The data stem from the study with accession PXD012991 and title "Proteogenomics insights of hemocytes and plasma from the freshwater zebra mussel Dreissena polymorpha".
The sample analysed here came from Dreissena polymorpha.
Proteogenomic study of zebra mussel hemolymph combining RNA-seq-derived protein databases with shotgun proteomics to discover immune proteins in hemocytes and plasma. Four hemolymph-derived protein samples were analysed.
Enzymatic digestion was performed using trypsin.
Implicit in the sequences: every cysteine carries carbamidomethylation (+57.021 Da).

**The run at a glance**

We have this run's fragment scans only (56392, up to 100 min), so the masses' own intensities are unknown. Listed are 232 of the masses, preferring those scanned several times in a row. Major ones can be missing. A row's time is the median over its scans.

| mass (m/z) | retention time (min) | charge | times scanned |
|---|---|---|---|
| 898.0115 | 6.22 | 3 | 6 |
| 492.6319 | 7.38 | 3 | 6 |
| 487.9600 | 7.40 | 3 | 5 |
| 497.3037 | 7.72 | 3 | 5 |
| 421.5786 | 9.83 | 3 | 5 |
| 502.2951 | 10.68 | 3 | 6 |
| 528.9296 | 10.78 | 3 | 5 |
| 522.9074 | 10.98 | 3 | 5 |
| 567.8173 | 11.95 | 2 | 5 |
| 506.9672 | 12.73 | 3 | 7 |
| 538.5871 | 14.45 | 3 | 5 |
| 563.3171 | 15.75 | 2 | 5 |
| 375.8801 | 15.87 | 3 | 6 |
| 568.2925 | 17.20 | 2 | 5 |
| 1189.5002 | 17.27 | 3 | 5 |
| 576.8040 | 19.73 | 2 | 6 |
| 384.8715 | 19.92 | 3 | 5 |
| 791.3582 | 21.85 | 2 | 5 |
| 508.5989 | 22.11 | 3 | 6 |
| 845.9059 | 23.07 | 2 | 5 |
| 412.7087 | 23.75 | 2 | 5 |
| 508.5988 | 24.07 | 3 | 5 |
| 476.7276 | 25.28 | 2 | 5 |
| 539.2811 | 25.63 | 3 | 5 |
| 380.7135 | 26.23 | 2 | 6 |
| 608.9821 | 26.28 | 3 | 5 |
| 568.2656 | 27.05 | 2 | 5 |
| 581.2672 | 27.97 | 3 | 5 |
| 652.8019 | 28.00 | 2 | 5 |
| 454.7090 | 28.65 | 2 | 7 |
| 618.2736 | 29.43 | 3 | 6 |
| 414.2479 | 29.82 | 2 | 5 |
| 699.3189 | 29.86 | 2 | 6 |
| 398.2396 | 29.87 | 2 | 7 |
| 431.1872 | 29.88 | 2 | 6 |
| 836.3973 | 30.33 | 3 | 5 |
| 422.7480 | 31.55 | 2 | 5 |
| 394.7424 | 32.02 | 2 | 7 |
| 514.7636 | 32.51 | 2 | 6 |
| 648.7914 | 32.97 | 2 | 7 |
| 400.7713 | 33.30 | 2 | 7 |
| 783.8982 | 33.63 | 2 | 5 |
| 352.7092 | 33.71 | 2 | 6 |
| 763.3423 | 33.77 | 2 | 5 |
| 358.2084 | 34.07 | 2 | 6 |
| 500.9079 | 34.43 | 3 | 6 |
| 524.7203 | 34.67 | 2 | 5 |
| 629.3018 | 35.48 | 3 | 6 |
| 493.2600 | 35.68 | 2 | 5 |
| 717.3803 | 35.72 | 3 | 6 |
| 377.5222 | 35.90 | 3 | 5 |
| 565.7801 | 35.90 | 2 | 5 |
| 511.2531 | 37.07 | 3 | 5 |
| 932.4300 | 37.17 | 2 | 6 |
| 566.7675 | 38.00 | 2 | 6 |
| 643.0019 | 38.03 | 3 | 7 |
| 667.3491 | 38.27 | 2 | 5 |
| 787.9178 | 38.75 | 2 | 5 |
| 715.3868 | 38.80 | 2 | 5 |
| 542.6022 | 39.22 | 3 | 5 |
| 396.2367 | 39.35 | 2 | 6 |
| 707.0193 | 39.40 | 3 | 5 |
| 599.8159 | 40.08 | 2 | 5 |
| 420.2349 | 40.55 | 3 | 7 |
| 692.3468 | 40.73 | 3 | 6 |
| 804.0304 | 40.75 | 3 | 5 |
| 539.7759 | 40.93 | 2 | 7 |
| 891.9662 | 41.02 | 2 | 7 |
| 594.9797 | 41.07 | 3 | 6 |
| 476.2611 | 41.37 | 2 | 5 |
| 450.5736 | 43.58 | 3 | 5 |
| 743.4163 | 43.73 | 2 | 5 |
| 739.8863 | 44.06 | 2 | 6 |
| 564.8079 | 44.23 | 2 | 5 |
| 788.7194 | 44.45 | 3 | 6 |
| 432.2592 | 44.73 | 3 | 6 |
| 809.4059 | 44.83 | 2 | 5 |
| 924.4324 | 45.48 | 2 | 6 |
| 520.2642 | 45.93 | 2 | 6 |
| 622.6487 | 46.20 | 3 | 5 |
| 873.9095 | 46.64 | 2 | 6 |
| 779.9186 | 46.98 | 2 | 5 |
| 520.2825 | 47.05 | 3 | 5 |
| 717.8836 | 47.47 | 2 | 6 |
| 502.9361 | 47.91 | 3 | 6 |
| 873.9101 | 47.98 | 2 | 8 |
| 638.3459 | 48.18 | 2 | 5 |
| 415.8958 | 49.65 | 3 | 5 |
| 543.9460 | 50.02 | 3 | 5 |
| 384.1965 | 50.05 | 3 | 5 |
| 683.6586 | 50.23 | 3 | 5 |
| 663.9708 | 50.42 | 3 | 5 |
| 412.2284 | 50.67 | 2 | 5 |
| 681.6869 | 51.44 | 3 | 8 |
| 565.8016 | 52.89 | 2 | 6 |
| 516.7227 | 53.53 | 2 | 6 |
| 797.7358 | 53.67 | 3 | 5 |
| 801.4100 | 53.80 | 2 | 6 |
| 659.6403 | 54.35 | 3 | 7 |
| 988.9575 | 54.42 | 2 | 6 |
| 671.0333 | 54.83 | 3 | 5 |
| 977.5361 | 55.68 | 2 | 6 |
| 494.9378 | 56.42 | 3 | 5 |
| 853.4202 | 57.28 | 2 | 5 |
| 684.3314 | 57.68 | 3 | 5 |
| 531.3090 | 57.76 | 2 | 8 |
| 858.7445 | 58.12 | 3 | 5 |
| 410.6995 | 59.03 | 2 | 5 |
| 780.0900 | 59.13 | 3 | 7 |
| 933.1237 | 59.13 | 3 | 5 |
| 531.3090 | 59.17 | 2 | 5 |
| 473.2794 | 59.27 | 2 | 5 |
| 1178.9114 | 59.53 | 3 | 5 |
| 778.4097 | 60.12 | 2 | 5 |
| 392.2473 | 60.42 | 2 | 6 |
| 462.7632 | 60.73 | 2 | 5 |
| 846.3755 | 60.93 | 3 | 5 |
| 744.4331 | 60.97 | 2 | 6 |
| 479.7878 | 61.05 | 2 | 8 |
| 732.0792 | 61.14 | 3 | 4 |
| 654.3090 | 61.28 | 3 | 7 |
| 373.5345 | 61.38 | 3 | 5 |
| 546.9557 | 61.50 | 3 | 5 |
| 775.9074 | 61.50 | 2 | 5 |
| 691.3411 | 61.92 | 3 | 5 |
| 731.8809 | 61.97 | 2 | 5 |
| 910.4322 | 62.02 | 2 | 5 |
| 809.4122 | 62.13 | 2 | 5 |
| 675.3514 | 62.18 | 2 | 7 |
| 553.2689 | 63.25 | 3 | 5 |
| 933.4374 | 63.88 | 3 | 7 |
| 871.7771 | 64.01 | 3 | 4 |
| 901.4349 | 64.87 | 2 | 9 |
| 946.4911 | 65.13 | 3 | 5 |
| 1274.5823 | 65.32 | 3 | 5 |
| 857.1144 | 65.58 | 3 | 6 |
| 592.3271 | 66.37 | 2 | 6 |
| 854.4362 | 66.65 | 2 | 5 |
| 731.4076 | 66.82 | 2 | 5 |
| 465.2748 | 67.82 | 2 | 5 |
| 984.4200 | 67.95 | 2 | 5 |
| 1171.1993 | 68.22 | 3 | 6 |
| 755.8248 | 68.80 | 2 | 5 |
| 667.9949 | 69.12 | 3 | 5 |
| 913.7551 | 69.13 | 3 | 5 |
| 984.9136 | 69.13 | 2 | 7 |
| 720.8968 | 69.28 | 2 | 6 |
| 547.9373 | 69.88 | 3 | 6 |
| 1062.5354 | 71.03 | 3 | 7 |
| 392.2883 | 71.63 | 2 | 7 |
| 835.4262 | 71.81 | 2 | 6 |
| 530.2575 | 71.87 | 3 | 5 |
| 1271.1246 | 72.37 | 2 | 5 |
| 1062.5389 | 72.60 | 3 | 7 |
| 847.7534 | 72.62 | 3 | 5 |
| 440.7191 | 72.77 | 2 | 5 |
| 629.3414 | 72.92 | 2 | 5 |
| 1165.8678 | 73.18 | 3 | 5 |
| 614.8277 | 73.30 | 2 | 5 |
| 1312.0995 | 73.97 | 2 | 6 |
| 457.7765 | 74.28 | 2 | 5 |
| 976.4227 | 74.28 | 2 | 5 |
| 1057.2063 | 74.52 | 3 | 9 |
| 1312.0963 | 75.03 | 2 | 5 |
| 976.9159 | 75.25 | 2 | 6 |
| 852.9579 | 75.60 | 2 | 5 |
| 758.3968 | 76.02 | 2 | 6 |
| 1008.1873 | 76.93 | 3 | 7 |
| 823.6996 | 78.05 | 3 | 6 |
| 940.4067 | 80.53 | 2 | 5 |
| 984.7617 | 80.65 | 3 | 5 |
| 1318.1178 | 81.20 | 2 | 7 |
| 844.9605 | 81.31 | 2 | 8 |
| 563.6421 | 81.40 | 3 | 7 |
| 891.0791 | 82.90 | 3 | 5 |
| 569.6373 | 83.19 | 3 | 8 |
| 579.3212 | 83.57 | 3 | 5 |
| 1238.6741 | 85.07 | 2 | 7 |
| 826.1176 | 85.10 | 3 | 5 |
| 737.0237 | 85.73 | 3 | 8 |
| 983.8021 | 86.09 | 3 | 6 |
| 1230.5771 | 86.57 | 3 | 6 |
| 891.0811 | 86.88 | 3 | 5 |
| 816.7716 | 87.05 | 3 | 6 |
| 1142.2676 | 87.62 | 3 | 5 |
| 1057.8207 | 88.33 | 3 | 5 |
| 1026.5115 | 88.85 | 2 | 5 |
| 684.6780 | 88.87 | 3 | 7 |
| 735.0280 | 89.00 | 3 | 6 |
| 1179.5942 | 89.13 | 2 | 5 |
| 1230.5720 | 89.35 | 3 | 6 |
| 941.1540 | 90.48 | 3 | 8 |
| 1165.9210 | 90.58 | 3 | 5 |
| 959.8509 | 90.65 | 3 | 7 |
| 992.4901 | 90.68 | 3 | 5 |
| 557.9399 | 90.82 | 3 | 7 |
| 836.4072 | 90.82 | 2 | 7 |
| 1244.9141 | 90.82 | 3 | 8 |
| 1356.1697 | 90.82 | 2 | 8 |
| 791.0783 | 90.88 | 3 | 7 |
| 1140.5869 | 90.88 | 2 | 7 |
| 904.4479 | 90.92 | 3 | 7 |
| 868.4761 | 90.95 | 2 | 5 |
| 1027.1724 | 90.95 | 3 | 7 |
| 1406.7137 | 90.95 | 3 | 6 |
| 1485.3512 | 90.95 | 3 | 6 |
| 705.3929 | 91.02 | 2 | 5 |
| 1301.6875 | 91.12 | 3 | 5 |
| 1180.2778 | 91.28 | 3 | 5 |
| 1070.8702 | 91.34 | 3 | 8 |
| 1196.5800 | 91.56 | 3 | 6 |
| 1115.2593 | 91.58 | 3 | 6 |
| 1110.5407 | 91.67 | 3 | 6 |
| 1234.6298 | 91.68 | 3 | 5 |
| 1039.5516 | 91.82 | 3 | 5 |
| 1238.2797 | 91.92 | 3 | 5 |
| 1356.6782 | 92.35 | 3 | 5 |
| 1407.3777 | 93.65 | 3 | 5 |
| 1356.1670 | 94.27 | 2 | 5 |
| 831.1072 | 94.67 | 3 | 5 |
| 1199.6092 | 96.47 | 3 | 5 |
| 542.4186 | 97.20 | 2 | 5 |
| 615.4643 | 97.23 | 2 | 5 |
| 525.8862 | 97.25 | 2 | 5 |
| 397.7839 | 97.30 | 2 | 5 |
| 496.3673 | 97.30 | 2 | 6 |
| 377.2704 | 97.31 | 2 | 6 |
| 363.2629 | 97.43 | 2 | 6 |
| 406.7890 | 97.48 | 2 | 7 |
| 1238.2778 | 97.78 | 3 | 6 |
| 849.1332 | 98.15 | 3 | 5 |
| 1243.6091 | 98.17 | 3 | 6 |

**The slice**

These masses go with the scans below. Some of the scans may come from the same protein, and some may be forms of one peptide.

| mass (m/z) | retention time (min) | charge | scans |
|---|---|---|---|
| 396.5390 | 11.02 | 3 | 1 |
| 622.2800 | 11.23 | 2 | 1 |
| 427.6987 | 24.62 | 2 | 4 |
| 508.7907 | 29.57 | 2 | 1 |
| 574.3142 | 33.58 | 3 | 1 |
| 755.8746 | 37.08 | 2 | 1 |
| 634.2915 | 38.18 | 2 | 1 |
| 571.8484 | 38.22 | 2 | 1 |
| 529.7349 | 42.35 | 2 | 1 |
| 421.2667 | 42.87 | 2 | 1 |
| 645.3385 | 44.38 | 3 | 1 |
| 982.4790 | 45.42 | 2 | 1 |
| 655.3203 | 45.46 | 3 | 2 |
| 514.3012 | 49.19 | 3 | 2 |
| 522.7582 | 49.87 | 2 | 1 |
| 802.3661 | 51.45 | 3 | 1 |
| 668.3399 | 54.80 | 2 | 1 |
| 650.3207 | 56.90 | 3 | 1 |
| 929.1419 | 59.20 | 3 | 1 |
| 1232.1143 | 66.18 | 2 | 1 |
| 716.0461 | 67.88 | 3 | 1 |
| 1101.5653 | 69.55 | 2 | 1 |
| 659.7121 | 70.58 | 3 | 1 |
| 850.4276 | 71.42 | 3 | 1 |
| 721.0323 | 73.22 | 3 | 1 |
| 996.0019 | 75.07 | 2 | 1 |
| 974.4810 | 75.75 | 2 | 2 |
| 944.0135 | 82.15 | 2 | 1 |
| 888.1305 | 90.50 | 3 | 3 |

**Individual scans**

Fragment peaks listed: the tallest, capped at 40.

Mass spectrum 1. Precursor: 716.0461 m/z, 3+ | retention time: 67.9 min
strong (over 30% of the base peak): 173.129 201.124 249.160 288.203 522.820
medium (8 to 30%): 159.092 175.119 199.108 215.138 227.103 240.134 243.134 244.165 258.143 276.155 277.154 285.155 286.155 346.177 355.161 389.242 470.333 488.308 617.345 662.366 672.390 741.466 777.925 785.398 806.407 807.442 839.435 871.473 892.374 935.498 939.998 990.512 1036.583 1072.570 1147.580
Plausible peptides:
1) LYSIDPEQKDQLVEVIEK (90%)
Peak annotations: 276.155 (y2) | 389.242 (y3) | 488.308 (y4) | 617.345 (y5) | 1072.570 (y9) | 777.925 (y13(2+)) | 935.498 (y16(2+)) | 277.154 (b2) | 258.143 (y2-18) | 346.177 (b3-18) | 249.160 (a2) | 355.161 (int. PEQ)

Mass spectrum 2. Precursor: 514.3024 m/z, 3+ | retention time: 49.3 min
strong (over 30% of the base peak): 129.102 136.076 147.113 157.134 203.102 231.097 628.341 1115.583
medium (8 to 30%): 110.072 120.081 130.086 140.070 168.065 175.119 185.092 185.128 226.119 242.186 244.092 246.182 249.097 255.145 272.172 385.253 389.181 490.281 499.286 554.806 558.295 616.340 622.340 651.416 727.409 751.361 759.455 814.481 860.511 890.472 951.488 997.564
Plausible peptides:
1) AIIKPQYVDQIPR (99%)
Peak annotations: 175.119 (y1) | 272.172 (y2) | 385.253 (y3) | 628.341 (y5) | 727.409 (y6) | 890.472 (y7) | 1115.583 (y9) | 558.295 (y9(2+)) | 622.340 (y10(2+)) | 185.128 (b2) | 651.416 (b6) | 814.481 (b7) | 255.145 (y2-17) | 157.134 (a2) | 226.119 (int. PQ) | 242.186 (int. IK) | 244.092 (int. DQ) | 389.181 (int. PQY) | 136.076 (Imm-Y)

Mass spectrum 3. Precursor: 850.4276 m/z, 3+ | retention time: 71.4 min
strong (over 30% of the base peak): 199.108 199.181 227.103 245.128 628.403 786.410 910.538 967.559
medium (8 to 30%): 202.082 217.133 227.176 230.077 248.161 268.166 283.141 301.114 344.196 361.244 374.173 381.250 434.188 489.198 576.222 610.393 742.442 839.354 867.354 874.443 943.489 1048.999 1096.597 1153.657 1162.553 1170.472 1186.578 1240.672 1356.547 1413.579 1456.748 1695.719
Plausible peptides:
1) IIPEFDSPGHSESWGPANPGLLTK (99%)
Peak annotations: 248.161 (y2) | 361.244 (y3) | 628.403 (y6) | 742.442 (y7) | 910.538 (y9) | 967.559 (y10) | 1240.672 (y12) | 1456.748 (y14) | 874.443 (y17(2+)) | 1048.999 (y20(2+)) | 227.176 (b2) | 610.393 (y6-18) | 1162.553 (b11-18) | 199.181 (a2) | 199.108 (int. PE-28) | 227.103 (int. PE) | 268.166 (int. PGL) | 283.141 (int. PAN) | 374.173 (int. PEF) | 381.250 (int. PGLL) | 489.198 (int. PEFD)

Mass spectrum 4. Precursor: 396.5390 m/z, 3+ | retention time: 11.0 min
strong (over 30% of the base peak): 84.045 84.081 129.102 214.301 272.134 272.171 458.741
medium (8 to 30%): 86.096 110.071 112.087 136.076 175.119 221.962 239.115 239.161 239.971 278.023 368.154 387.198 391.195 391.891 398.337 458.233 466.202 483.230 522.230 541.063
Plausible peptides:
1) RDPNNYRPR (75%)
2) something else (25%)
Peak annotations: 175.119 (y1) | 272.171 (y2) | 458.741 (y7(2+)) | 272.134 (b2) | 483.230 (b4) | 466.202 (b4-17) | 112.087 (Imm-R-17) | 136.076 (Imm-Y)

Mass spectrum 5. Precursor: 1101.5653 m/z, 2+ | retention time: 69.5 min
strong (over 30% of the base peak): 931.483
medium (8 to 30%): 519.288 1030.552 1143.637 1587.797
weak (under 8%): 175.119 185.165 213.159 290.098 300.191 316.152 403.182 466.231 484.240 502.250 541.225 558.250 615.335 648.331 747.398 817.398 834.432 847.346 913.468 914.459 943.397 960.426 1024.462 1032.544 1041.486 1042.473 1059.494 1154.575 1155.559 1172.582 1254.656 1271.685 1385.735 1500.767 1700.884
Plausible peptides:
1) VLSSDLSDNQLVPSVEGSSIR (99%)
Peak annotations: 175.119 (y1) | 519.288 (y5) | 648.331 (y6) | 747.398 (y7) | 834.432 (y8) | 931.483 (y9) | 1030.552 (y10) | 1143.637 (y11) | 1271.685 (y12) | 1385.735 (y13) | 1500.767 (y14) | 1587.797 (y15) | 1700.884 (y16) | 213.159 (b2) | 300.191 (b3) | 502.250 (b5) | 615.335 (b6) | 817.398 (b8) | 1059.494 (b10) | 1172.582 (b11) | 913.468 (y9-18) | 914.459 (y9-17) | 484.240 (b5-18) | 1041.486 (b10-18) | 1042.473 (b10-17) | 1154.575 (b11-18) | 1155.559 (b11-17) | 185.165 (a2) | 290.098 (int. SSD) | 316.152 (int. SDL) | 403.182 (int. LSSD)

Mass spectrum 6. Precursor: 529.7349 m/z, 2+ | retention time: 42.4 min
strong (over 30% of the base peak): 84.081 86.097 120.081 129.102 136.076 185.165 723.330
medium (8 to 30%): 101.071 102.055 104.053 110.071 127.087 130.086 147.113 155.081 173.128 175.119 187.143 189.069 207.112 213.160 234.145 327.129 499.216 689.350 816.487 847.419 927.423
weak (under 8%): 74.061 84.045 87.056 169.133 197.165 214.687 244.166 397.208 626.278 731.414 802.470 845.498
Plausible peptides:
1) MGFPNDYSK (99%)
Peak annotations: 147.113 (y1) | 234.145 (y2) | 397.208 (y3) | 626.278 (y5) | 723.330 (y6) | 927.423 (y8) | 189.069 (b2) | 129.102 (y1-18) | 130.086 (y1-17) | 327.129 (int. PND) | 84.081 (Imm-K-17) | 87.056 (Imm-N) | 104.053 (Imm-M) | 120.081 (Imm-F) | 136.076 (Imm-Y)

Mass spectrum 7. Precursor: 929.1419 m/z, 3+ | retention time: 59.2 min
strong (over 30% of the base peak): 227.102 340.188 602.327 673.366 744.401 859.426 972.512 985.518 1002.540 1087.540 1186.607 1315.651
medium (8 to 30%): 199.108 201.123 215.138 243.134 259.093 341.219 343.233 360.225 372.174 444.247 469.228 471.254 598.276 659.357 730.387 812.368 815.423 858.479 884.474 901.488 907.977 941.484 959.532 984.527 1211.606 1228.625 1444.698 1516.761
Plausible peptides: unidentified

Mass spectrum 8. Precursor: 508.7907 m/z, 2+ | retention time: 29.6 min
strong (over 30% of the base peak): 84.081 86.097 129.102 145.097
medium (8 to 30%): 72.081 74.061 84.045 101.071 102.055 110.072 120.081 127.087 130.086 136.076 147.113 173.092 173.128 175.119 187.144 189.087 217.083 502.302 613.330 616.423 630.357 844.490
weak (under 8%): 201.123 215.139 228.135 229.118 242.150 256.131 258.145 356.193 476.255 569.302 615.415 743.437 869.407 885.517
Plausible peptides:
1) TATLQNLQK (99%)
Peak annotations: 147.113 (y1) | 502.302 (y4) | 630.357 (y5) | 743.437 (y6) | 844.490 (y7) | 173.092 (b2) | 129.102 (y1-18) | 130.086 (y1-17) | 258.145 (y2-17) | 613.330 (y5-17) | 256.131 (b3-18) | 74.061 (a1) | 145.097 (a2) | 187.144 (int. TL-28) | 215.139 (int. TL) | 228.135 (int. NL) | 242.150 (int. LQ) | 356.193 (int. LQN) | 84.045 (Imm-Q-17) | 84.081 (Imm-K-17) | 86.097 (Imm-L/I) | 101.071 (Imm-Q)

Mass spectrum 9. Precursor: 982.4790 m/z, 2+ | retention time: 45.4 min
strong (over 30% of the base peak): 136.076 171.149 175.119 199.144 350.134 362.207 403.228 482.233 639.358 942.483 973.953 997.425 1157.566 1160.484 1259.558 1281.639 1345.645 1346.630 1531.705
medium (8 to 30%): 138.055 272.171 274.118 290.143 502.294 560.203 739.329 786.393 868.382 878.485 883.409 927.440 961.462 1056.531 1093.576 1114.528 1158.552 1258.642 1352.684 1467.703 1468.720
Plausible peptides:
1) VVYADASTTNGVM[+15.9949]HVIDR (99%)
Peak annotations: 175.119 (y1) | 290.143 (y2) | 403.228 (y3) | 502.294 (y4) | 639.358 (y5) | 786.393 (y6) | 942.483 (y8) | 1056.531 (y9) | 1157.566 (y10) | 1345.645 (y12) | 1531.705 (y14) | 883.409 (y16(2+)) | 199.144 (b2) | 362.207 (b3) | 878.485 (y8-64) | 1093.576 (y10-64) | 1352.684 (y13-64) | 171.149 (a2) | 973.953 (prec-17(2+)) | 350.134 (int. YAD) | 136.076 (Imm-Y)

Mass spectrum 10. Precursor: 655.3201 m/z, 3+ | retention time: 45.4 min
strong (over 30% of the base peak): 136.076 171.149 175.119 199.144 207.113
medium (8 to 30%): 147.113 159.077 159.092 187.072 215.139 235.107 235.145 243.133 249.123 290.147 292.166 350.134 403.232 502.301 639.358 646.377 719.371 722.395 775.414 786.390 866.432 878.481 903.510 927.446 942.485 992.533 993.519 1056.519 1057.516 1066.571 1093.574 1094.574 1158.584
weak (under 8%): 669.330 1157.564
Same neutral mass as scan 9, in a different charge state and at about the same time. Shared peaks include that scan's y2, y3, y4, y5, y6, y8, y9 and y10.
Plausible peptides:
1) VVYADASTTNGVM[+15.9949]HVIDR (99%)
Peak annotations: 175.119 (y1) | 290.147 (y2) | 403.232 (y3) | 502.301 (y4) | 639.358 (y5) | 786.390 (y6) | 942.485 (y8) | 1056.519 (y9) | 1157.564 (y10) | 199.144 (b2) | 722.395 (y6-64) | 878.481 (y8-64) | 992.533 (y9-64) | 1093.574 (y10-64) | 171.149 (a2) | 159.077 (int. AS) | 187.072 (int. AD) | 207.113 (int. YA-28) | 235.107 (int. YA) | 350.134 (int. YAD) | 136.076 (Imm-Y) | 1094.574 (y10-64 isotope)

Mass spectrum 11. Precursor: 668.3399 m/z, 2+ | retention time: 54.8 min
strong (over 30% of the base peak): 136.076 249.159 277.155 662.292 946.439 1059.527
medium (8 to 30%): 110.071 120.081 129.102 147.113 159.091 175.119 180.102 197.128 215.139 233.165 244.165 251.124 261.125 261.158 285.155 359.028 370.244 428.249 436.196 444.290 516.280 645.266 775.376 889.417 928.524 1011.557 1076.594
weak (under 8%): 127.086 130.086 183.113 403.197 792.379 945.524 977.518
Plausible peptides:
1) LYIGNIPETCR (99%)
Peak annotations: 175.119 (y1) | 436.196 (y3) | 662.292 (y5) | 775.376 (y6) | 889.417 (y7) | 946.439 (y8) | 1059.527 (y9) | 277.155 (b2) | 645.266 (y5-17) | 249.159 (a2) | 285.155 (int. IGN) | 136.076 (Imm-Y)

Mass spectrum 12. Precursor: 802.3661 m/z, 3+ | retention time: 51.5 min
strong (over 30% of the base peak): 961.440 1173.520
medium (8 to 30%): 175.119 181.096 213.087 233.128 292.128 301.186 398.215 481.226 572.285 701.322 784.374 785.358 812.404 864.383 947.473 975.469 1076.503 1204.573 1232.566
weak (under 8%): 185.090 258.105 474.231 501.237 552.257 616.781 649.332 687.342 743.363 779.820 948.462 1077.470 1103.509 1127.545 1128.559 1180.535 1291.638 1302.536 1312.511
Plausible peptides:
1) GPSRPPGYYQEPDPYEAYYR (99%)
Peak annotations: 175.119 (y1) | 501.237 (y3) | 572.285 (y4) | 701.322 (y5) | 864.383 (y6) | 961.440 (y7) | 481.226 (y7(2+)) | 1173.520 (y9) | 398.215 (b4) | 649.332 (b7) | 812.404 (b8) | 975.469 (b9) | 1103.509 (b10) | 552.257 (b10(2+)) | 1232.566 (b11) | 616.781 (b11(2+)) | 947.473 (a9) | 1204.573 (a11) | 185.090 (int. PS) | 213.087 (int. PD) | 292.128 (int. YQ)

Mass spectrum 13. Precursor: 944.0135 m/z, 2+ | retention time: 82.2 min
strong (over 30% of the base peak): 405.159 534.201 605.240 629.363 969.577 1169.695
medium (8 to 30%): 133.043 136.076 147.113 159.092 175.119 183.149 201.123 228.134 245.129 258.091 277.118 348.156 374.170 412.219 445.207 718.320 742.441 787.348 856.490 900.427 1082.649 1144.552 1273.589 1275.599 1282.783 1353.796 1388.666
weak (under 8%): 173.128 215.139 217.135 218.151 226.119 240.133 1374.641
Plausible peptides:
1) CPFEAISIINLPSNLAK (90%)
Peak annotations: 147.113 (y1) | 218.151 (y2) | 629.363 (y6) | 742.441 (y7) | 856.490 (y8) | 969.577 (y9) | 1082.649 (y10) | 1169.695 (y11) | 1282.783 (y12) | 1353.796 (y13) | 258.091 (b2) | 405.159 (b3) | 534.201 (b4) | 605.240 (b5) | 718.320 (b6) | 201.123 (y2-17) | 787.348 (b7-18) | 900.427 (b8-18) | 133.043 (a1) | 217.135 (int. PF-28) | 228.134 (int. IN) | 245.129 (int. PF) | 277.118 (int. FE) | 348.156 (int. FEA) | 374.170 (int. PFE) | 412.219 (int. NLPS) | 445.207 (int. PFEA)

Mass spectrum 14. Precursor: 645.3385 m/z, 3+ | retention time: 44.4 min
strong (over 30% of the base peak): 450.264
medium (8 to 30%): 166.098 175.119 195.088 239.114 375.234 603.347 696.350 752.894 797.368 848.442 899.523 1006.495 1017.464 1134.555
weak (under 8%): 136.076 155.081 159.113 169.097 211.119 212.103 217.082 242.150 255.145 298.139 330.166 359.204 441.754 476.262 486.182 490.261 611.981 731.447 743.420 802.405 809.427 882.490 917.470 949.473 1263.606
Plausible peptides:
1) VSELIKECNEKLDSLR as its M+1 isotope (90%)
Peak annotations: 175.119 (y1) | 375.234 (y3) | 490.261 (y4) | 603.347 (y5) | 731.447 (y6) | 1134.555 (y9) | 1263.606 (y10) | 696.350 (y11(2+)) | 752.894 (y12(2+)) | 809.427 (y13(2+)) | 917.470 (y15(2+)) | 611.981 (y15(3+)) | 169.097 (b2-18) | 298.139 (b3-18) | 159.113 (a2) | 330.166 (int. SEL)

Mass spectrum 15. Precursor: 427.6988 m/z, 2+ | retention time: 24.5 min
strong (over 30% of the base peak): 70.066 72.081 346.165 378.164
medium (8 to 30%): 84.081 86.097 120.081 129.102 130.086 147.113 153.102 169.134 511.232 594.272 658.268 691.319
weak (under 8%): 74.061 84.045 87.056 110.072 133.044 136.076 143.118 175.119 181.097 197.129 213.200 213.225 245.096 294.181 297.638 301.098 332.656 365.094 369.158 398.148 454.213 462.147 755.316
Plausible peptides:
1) [+42.0106]-MAVCGFK (70%)
2) something else (30%)
Peak annotations: 147.113 (y1) | 294.181 (y2) | 511.232 (y4) | 245.096 (b2) | 129.102 (y1-18) | 130.086 (y1-17) | 332.656 (y6-17(2+)) | 72.081 (Imm-V) | 84.081 (Imm-K-17) | 120.081 (Imm-F) | 133.044 (Imm-C(cam))

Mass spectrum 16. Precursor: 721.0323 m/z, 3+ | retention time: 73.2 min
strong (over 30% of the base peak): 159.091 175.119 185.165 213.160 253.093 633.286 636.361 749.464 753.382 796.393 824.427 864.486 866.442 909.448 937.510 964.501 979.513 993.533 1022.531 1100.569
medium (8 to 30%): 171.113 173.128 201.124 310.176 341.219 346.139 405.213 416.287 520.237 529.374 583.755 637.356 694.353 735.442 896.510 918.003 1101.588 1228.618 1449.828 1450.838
Plausible peptides:
1) HDWYQTPTHVIVNIFYK (90%)
Peak annotations: 310.176 (y2) | 896.510 (y7) | 253.093 (b2) | 583.755 (b9(2+)) | 633.286 (b10(2+)) | 796.393 (b13(2+)) | 159.091 (Imm-W)

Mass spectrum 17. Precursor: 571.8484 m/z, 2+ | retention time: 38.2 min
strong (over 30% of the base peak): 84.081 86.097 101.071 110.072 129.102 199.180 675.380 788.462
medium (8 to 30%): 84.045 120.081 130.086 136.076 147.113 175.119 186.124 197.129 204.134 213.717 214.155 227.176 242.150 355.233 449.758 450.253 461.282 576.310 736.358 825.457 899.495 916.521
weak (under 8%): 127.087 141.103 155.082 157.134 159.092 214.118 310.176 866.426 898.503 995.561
Plausible peptides:
1) LLQIVDSAKR (99%)
Peak annotations: 175.119 (y1) | 461.282 (y4) | 576.310 (y5) | 675.380 (y6) | 788.462 (y7) | 916.521 (y8) | 227.176 (b2) | 355.233 (b3) | 898.503 (y8-18) | 899.495 (y8-17) | 449.758 (y8-18(2+)) | 450.253 (y8-17(2+)) | 199.180 (a2) | 214.155 (int. LQ-28) | 242.150 (int. LQ) | 84.045 (Imm-Q-17) | 84.081 (Imm-K-17) | 86.097 (Imm-L/I) | 101.071 (Imm-Q)

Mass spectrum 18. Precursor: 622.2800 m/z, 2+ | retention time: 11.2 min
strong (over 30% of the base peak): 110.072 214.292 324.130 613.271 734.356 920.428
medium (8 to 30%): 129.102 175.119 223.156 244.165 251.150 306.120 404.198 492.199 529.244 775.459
Plausible peptides:
1) EGHWSKDCPK (99%)
Peak annotations: 244.165 (y2) | 404.198 (y3) | 734.356 (y6) | 920.428 (y7) | 529.244 (y8(2+)) | 324.130 (b3) | 129.102 (y1-18) | 306.120 (b3-18) | 492.199 (b4-18) | 613.271 (prec-18(2+)) | 110.072 (Imm-H)

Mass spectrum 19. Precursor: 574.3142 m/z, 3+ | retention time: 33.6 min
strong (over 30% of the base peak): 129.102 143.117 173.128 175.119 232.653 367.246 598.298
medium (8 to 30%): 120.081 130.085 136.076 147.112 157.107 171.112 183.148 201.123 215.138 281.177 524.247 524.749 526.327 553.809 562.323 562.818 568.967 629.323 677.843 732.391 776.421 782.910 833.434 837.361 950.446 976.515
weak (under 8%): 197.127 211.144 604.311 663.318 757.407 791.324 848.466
Plausible peptides:
1) RPLPPPPPRDPYYR (90%)
Peak annotations: 175.119 (y1) | 598.298 (y4) | 629.323 (y10(2+)) | 677.843 (y11(2+)) | 782.910 (y13(2+)) | 367.246 (b3) | 232.653 (b4(2+)) | 281.177 (b5(2+)) | 562.323 (b10(2+)) | 157.107 (y1-18) | 553.809 (b10-17(2+)) | 136.076 (Imm-Y)

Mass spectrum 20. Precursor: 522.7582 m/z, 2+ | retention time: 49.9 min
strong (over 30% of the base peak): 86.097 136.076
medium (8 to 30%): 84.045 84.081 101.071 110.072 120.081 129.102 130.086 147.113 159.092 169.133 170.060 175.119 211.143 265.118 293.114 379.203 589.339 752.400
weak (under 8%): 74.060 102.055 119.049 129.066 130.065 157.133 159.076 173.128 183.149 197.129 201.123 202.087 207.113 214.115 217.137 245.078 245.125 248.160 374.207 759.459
Plausible peptides:
1) YEYPLMTK (99%)
Peak annotations: 147.113 (y1) | 248.160 (y2) | 379.203 (y3) | 589.339 (y5) | 752.400 (y6) | 293.114 (b2) | 129.102 (y1-18) | 130.086 (y1-17) | 265.118 (a2) | 183.149 (int. PL-28) | 211.143 (int. PL) | 374.207 (int. YPL) | 74.060 (Imm-T) | 84.045 (Imm-E-18) | 84.081 (Imm-K-17) | 86.097 (Imm-L/I) | 102.055 (Imm-E) | 136.076 (Imm-Y)

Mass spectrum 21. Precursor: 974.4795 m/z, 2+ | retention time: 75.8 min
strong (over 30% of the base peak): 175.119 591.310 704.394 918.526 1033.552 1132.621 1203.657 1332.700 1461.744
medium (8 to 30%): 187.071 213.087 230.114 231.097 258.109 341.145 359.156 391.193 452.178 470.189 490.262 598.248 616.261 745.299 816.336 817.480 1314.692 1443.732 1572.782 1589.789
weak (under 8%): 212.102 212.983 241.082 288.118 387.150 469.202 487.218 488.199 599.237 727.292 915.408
Plausible peptides: no peptide assigned

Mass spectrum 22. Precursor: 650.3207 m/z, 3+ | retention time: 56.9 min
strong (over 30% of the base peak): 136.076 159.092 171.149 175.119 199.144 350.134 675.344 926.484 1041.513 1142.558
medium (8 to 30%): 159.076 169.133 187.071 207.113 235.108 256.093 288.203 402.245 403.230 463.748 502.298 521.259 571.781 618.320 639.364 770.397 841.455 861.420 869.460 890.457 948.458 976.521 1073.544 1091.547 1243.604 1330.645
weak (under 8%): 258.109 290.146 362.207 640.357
Against scan 10, this peptide measures about 15.00 Da lighter. Recurring here: scan 10's b2, y1, y2, y3, y4 and y5. Moved by the same mass: scan 10's y9 to 1041.513, y10 to 1142.558.
Plausible peptides:
1) VVYADASTTN[+0.9840]GVMHVIDR (99%)
Peak annotations: 175.119 (y1) | 290.146 (y2) | 403.230 (y3) | 502.298 (y4) | 639.364 (y5) | 770.397 (y6) | 869.460 (y7) | 926.484 (y8) | 463.748 (y8(2+)) | 1041.513 (y9) | 521.259 (y9(2+)) | 1142.558 (y10) | 571.781 (y10(2+)) | 1243.604 (y11) | 1330.645 (y12) | 199.144 (b2) | 362.207 (b3) | 171.149 (a2) | 159.076 (int. AS) | 187.071 (int. AD) | 207.113 (int. YA-28) | 235.108 (int. YA) | 258.109 (int. ADA) | 350.134 (int. YAD) | 136.076 (Imm-Y)

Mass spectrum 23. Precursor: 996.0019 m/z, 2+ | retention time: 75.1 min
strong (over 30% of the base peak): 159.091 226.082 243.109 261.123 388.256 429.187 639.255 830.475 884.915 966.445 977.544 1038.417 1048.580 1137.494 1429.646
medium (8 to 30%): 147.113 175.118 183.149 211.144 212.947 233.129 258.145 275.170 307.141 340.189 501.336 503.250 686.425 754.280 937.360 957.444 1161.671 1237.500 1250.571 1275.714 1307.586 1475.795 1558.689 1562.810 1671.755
Plausible peptides:
1) NQWSAENLAFGSGGALLQK (99%)
Peak annotations: 147.113 (y1) | 275.170 (y2) | 388.256 (y3) | 501.336 (y4) | 686.425 (y7) | 830.475 (y9) | 977.544 (y10) | 1048.580 (y11) | 1161.671 (y12) | 1275.714 (y13) | 1475.795 (y15) | 1562.810 (y16) | 243.109 (b2) | 429.187 (b3) | 258.145 (y2-17) | 226.082 (b2-17) | 159.091 (Imm-W)

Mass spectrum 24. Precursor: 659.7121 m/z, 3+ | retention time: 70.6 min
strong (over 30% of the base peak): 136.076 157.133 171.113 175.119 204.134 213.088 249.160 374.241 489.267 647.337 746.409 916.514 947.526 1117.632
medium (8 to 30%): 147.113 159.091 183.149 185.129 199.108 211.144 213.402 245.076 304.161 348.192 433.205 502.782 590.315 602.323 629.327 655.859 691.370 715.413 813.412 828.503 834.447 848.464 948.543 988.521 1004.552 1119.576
Plausible peptides:
1) LPTPRPGEVLGLVGTN[+0.9840]GIGK as its M+1 isotope (85%)
2) something else (15%)
Peak annotations: 147.113 (y1) | 204.134 (y2) | 374.241 (y4) | 489.267 (y5) | 590.315 (y6) | 647.337 (y7) | 746.409 (y8) | 916.514 (y10) | 211.144 (b2) | 848.464 (b8) | 947.526 (b9) | 1117.632 (b11) | 629.327 (y7-18) | 183.149 (a2) | 171.113 (int. LG) | 199.108 (int. PT)

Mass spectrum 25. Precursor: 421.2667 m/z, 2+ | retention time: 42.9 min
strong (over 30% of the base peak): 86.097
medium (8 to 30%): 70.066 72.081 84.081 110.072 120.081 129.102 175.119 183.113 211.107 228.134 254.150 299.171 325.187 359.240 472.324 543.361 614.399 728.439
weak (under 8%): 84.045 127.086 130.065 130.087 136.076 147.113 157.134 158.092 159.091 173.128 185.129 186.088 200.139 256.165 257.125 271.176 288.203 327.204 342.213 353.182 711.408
Plausible peptides:
1) LNAAIAIR (99%)
Peak annotations: 175.119 (y1) | 288.203 (y2) | 359.240 (y3) | 472.324 (y4) | 543.361 (y5) | 614.399 (y6) | 728.439 (y7) | 228.134 (b2) | 299.171 (b3) | 158.092 (y1-17) | 342.213 (y3-17) | 711.408 (y7-17) | 211.107 (b2-17) | 353.182 (b4-17) | 200.139 (a2) | 271.176 (a3) | 157.134 (int. AI-28) | 185.129 (int. AI) | 186.088 (int. NA) | 256.165 (int. AAI) | 257.125 (int. NAA) | 327.204 (int. AAIA) | 86.097 (Imm-L/I)

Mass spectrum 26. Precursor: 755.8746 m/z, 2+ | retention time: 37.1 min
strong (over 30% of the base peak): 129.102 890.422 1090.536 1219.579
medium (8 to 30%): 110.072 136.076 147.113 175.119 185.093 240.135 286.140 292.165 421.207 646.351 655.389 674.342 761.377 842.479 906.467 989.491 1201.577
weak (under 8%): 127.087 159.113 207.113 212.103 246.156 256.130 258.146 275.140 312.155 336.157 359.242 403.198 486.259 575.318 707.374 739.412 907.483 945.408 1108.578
Plausible peptides:
1) YKETVEDASEALR (99%)
Peak annotations: 175.119 (y1) | 359.242 (y3) | 575.318 (y5) | 646.351 (y6) | 761.377 (y7) | 890.422 (y8) | 989.491 (y9) | 1090.536 (y10) | 1219.579 (y11) | 674.342 (y12(2+)) | 292.165 (b2) | 421.207 (b3) | 1201.577 (y11-18) | 275.140 (b2-17) | 403.198 (b3-18) | 240.135 (int. KE-18) | 258.146 (int. KE) | 136.076 (Imm-Y)

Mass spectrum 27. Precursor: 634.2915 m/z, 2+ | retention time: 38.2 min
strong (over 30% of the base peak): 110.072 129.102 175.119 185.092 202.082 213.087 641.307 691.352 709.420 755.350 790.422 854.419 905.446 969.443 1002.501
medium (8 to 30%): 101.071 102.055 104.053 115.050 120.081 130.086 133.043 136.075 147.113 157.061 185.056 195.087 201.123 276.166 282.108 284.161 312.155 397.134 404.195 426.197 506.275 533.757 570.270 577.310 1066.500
Plausible peptides:
1) SNPDVNAFM[+15.9949]TR (99%)
Peak annotations: 175.119 (y1) | 276.166 (y2) | 570.270 (y4) | 641.307 (y5) | 755.350 (y6) | 854.419 (y7) | 969.443 (y8) | 1066.500 (y9) | 533.757 (y9(2+)) | 202.082 (b2) | 506.275 (y4-64) | 577.310 (y5-64) | 312.155 (y5-18(2+)) | 691.352 (y6-64) | 790.422 (y7-64) | 905.446 (y8-64) | 1002.501 (y9-64) | 185.056 (b2-17) | 282.108 (b3-17) | 397.134 (b4-17) | 426.197 (int. NPDV) | 104.053 (Imm-M) | 120.081 (Imm-F)

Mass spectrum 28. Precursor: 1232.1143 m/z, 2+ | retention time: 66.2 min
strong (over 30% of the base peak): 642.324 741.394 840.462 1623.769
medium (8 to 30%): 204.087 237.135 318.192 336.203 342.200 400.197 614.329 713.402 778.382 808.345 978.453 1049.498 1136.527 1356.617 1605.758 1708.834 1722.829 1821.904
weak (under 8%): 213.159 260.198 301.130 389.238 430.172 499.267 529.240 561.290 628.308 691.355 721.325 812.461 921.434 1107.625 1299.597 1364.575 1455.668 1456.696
Plausible peptides:
1) VLEYHVVPAVGYSAGLSCGDELK (99%)
Peak annotations: 260.198 (y2) | 389.238 (y3) | 561.290 (y5) | 721.325 (y6) | 808.345 (y7) | 921.434 (y8) | 978.453 (y9) | 1049.498 (y10) | 1136.527 (y11) | 1299.597 (y12) | 1356.617 (y13) | 1455.668 (y14) | 1623.769 (y16) | 1722.829 (y17) | 1821.904 (y18) | 213.159 (b2) | 342.200 (b3) | 642.324 (b5) | 741.394 (b6) | 840.462 (b7) | 1107.625 (b10) | 1605.758 (y16-18) | 614.329 (a5) | 713.402 (a6) | 237.135 (int. HV) | 301.130 (int. YH) | 336.203 (int. HVV) | 400.197 (int. YHV) | 430.172 (int. EYH) | 499.267 (int. YHVV) | 529.240 (int. EYHV)

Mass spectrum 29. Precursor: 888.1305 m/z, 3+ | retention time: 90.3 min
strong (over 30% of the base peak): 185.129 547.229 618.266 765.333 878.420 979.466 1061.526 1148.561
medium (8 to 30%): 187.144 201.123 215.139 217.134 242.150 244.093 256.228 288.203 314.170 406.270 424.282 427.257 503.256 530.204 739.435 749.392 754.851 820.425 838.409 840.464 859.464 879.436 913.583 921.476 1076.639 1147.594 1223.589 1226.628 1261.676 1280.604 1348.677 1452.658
Plausible peptides:
1) ALEIAQLTSVLAGDGPFTIFAPCDR (90%)
Peak annotations: 547.229 (y4) | 618.266 (y5) | 765.333 (y6) | 878.420 (y7) | 979.466 (y8) | 1223.589 (y10) | 1280.604 (y11) | 1452.658 (y13) | 185.129 (b2) | 314.170 (b3) | 427.257 (b4) | 739.435 (b7) | 530.204 (y4-17) | 187.144 (int. LT-28) | 215.139 (int. LT) | 242.150 (int. QL) | 244.093 (int. AGD)

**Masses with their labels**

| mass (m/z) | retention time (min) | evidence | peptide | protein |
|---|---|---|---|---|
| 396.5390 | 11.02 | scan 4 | RDPNNYRPR (uncertain) | ATP-binding cassette sub-family E member 1 (A0A9D4KFP3), if the peptide is right |
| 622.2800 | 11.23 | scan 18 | EGHWSKDCPK | Uncharacterized protein (A0A9D4LI39) |
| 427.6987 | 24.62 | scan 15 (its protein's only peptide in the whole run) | [+42.0106]-MAVCGFK (uncertain) | Integrase core domain-containing protein (A0A9D4HTZ0), if the peptide is right (rests on one peptide) |
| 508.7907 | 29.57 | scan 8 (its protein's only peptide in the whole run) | TATLQNLQK | non-specific serine/threonine protein kinase (A0A9D4QVS6) (rests on one peptide) |
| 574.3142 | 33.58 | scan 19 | RPLPPPPPRDPYYR | Uncharacterized protein (A0A9D4LI39) |
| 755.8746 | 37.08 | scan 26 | YKETVEDASEALR | Suppressor of G2 allele of SKP1 (A0A9D4H8V2) |
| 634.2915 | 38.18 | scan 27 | SNPDVNAFM[+15.9949]TR | Beta-hexosaminidase (A0A9D4MGN2) |
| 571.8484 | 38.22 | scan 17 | LLQIVDSAKR | Beta-hexosaminidase (A0A9D4MGN2) |
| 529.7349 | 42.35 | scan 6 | MGFPNDYSK | Beta-hexosaminidase (A0A9D4MGN2) |
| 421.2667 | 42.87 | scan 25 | LNAAIAIR | ATP-binding cassette sub-family E member 1 (A0A9D4KFP3) |
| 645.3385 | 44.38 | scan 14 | VSELIKECNEKLDSLR as its M+1 isotope | - |
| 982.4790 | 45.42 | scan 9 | VVYADASTTNGVM[+15.9949]HVIDR | FAS1 domain-containing protein (A0A9D4GN94) |
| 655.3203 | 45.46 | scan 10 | VVYADASTTNGVM[+15.9949]HVIDR | FAS1 domain-containing protein (A0A9D4GN94) |
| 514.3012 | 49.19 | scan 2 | AIIKPQYVDQIPR | ATP-binding cassette sub-family E member 1 (A0A9D4KFP3) |
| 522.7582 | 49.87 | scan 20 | YEYPLMTK | ATP-binding cassette sub-family E member 1 (A0A9D4KFP3) |
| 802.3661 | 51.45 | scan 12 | GPSRPPGYYQEPDPYEAYYR | Uncharacterized protein (A0A9D4LI39) |
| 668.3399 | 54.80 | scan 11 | LYIGNIPETCR | Uncharacterized protein (A0A9D4LI39) |
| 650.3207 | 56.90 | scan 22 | VVYADASTTN[+0.9840]GVMHVIDR | FAS1 domain-containing protein (A0A9D4GN94) |
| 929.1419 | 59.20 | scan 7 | not assigned | - |
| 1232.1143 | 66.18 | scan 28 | VLEYHVVPAVGYSAGLSCGDELK | FAS1 domain-containing protein (A0A9D4GN94) |
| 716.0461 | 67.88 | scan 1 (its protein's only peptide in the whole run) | LYSIDPEQKDQLVEVIEK | AP-3 complex subunit beta (A0A9D4DQQ3) (rests on one peptide) |
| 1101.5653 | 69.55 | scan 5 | VLSSDLSDNQLVPSVEGSSIR | FAS1 domain-containing protein (A0A9D4GN94) |
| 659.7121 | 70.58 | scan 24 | LPTPRPGEVLGLVGTN[+0.9840]GIGK as its M+1 isotope | ATP-binding cassette sub-family E member 1 (A0A9D4KFP3) |
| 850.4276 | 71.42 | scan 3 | IIPEFDSPGHSESWGPANPGLLTK | Beta-hexosaminidase (A0A9D4MGN2) |
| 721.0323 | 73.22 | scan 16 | HDWYQTPTHVIVNIFYK | Suppressor of G2 allele of SKP1 (A0A9D4H8V2) |
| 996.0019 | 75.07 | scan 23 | NQWSAENLAFGSGGALLQK | Nicotinamide phosphoribosyltransferase (A0A9D4H6T9) |
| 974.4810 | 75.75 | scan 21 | not assigned | - |
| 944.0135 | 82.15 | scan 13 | CPFEAISIINLPSNLAK | ATP-binding cassette sub-family E member 1 (A0A9D4KFP3) |
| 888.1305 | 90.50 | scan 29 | ALEIAQLTSVLAGDGPFTIFAPCDR | FAS1 domain-containing protein (A0A9D4GN94) |

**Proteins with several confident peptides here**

- Scans 2, 13, 20, 24 and 25: 5 peptides of ATP-binding cassette sub-family E member 1 (DPMN_111831, A0A9D4KFP3). These scans cover residues 75-91, 107-126, 176-188, 263-270 and 358-365 of its 620 residues. Scan 4 may belong here too.
- Scans 3, 6, 17 and 27: 4 peptides of Beta-hexosaminidase (DPMN_038219, A0A9D4MGN2). These scans cover residues 286-309, 364-383 and 392-401 of its 559 residues.
- Scans 5, 9, 10, 22, 28 and 29: 4 peptides of FAS1 domain-containing protein (DPMN_120420, A0A9D4GN94). These scans cover residues 119-139, 198-222, 245-267 and 290-307 of its 345 residues.
- Scans 11, 12, 18 and 19: 4 peptides of Uncharacterized protein (DPMN_101644, A0A9D4LI39). These scans cover residues 26-36, 114-143 and 165-178 of its 215 residues.
- Scans 16 and 26: 2 peptides of Suppressor of G2 allele of SKP1 (DPMN_103865, A0A9D4H8V2). These scans cover residues 52-64 and 163-179 of its 357 residues.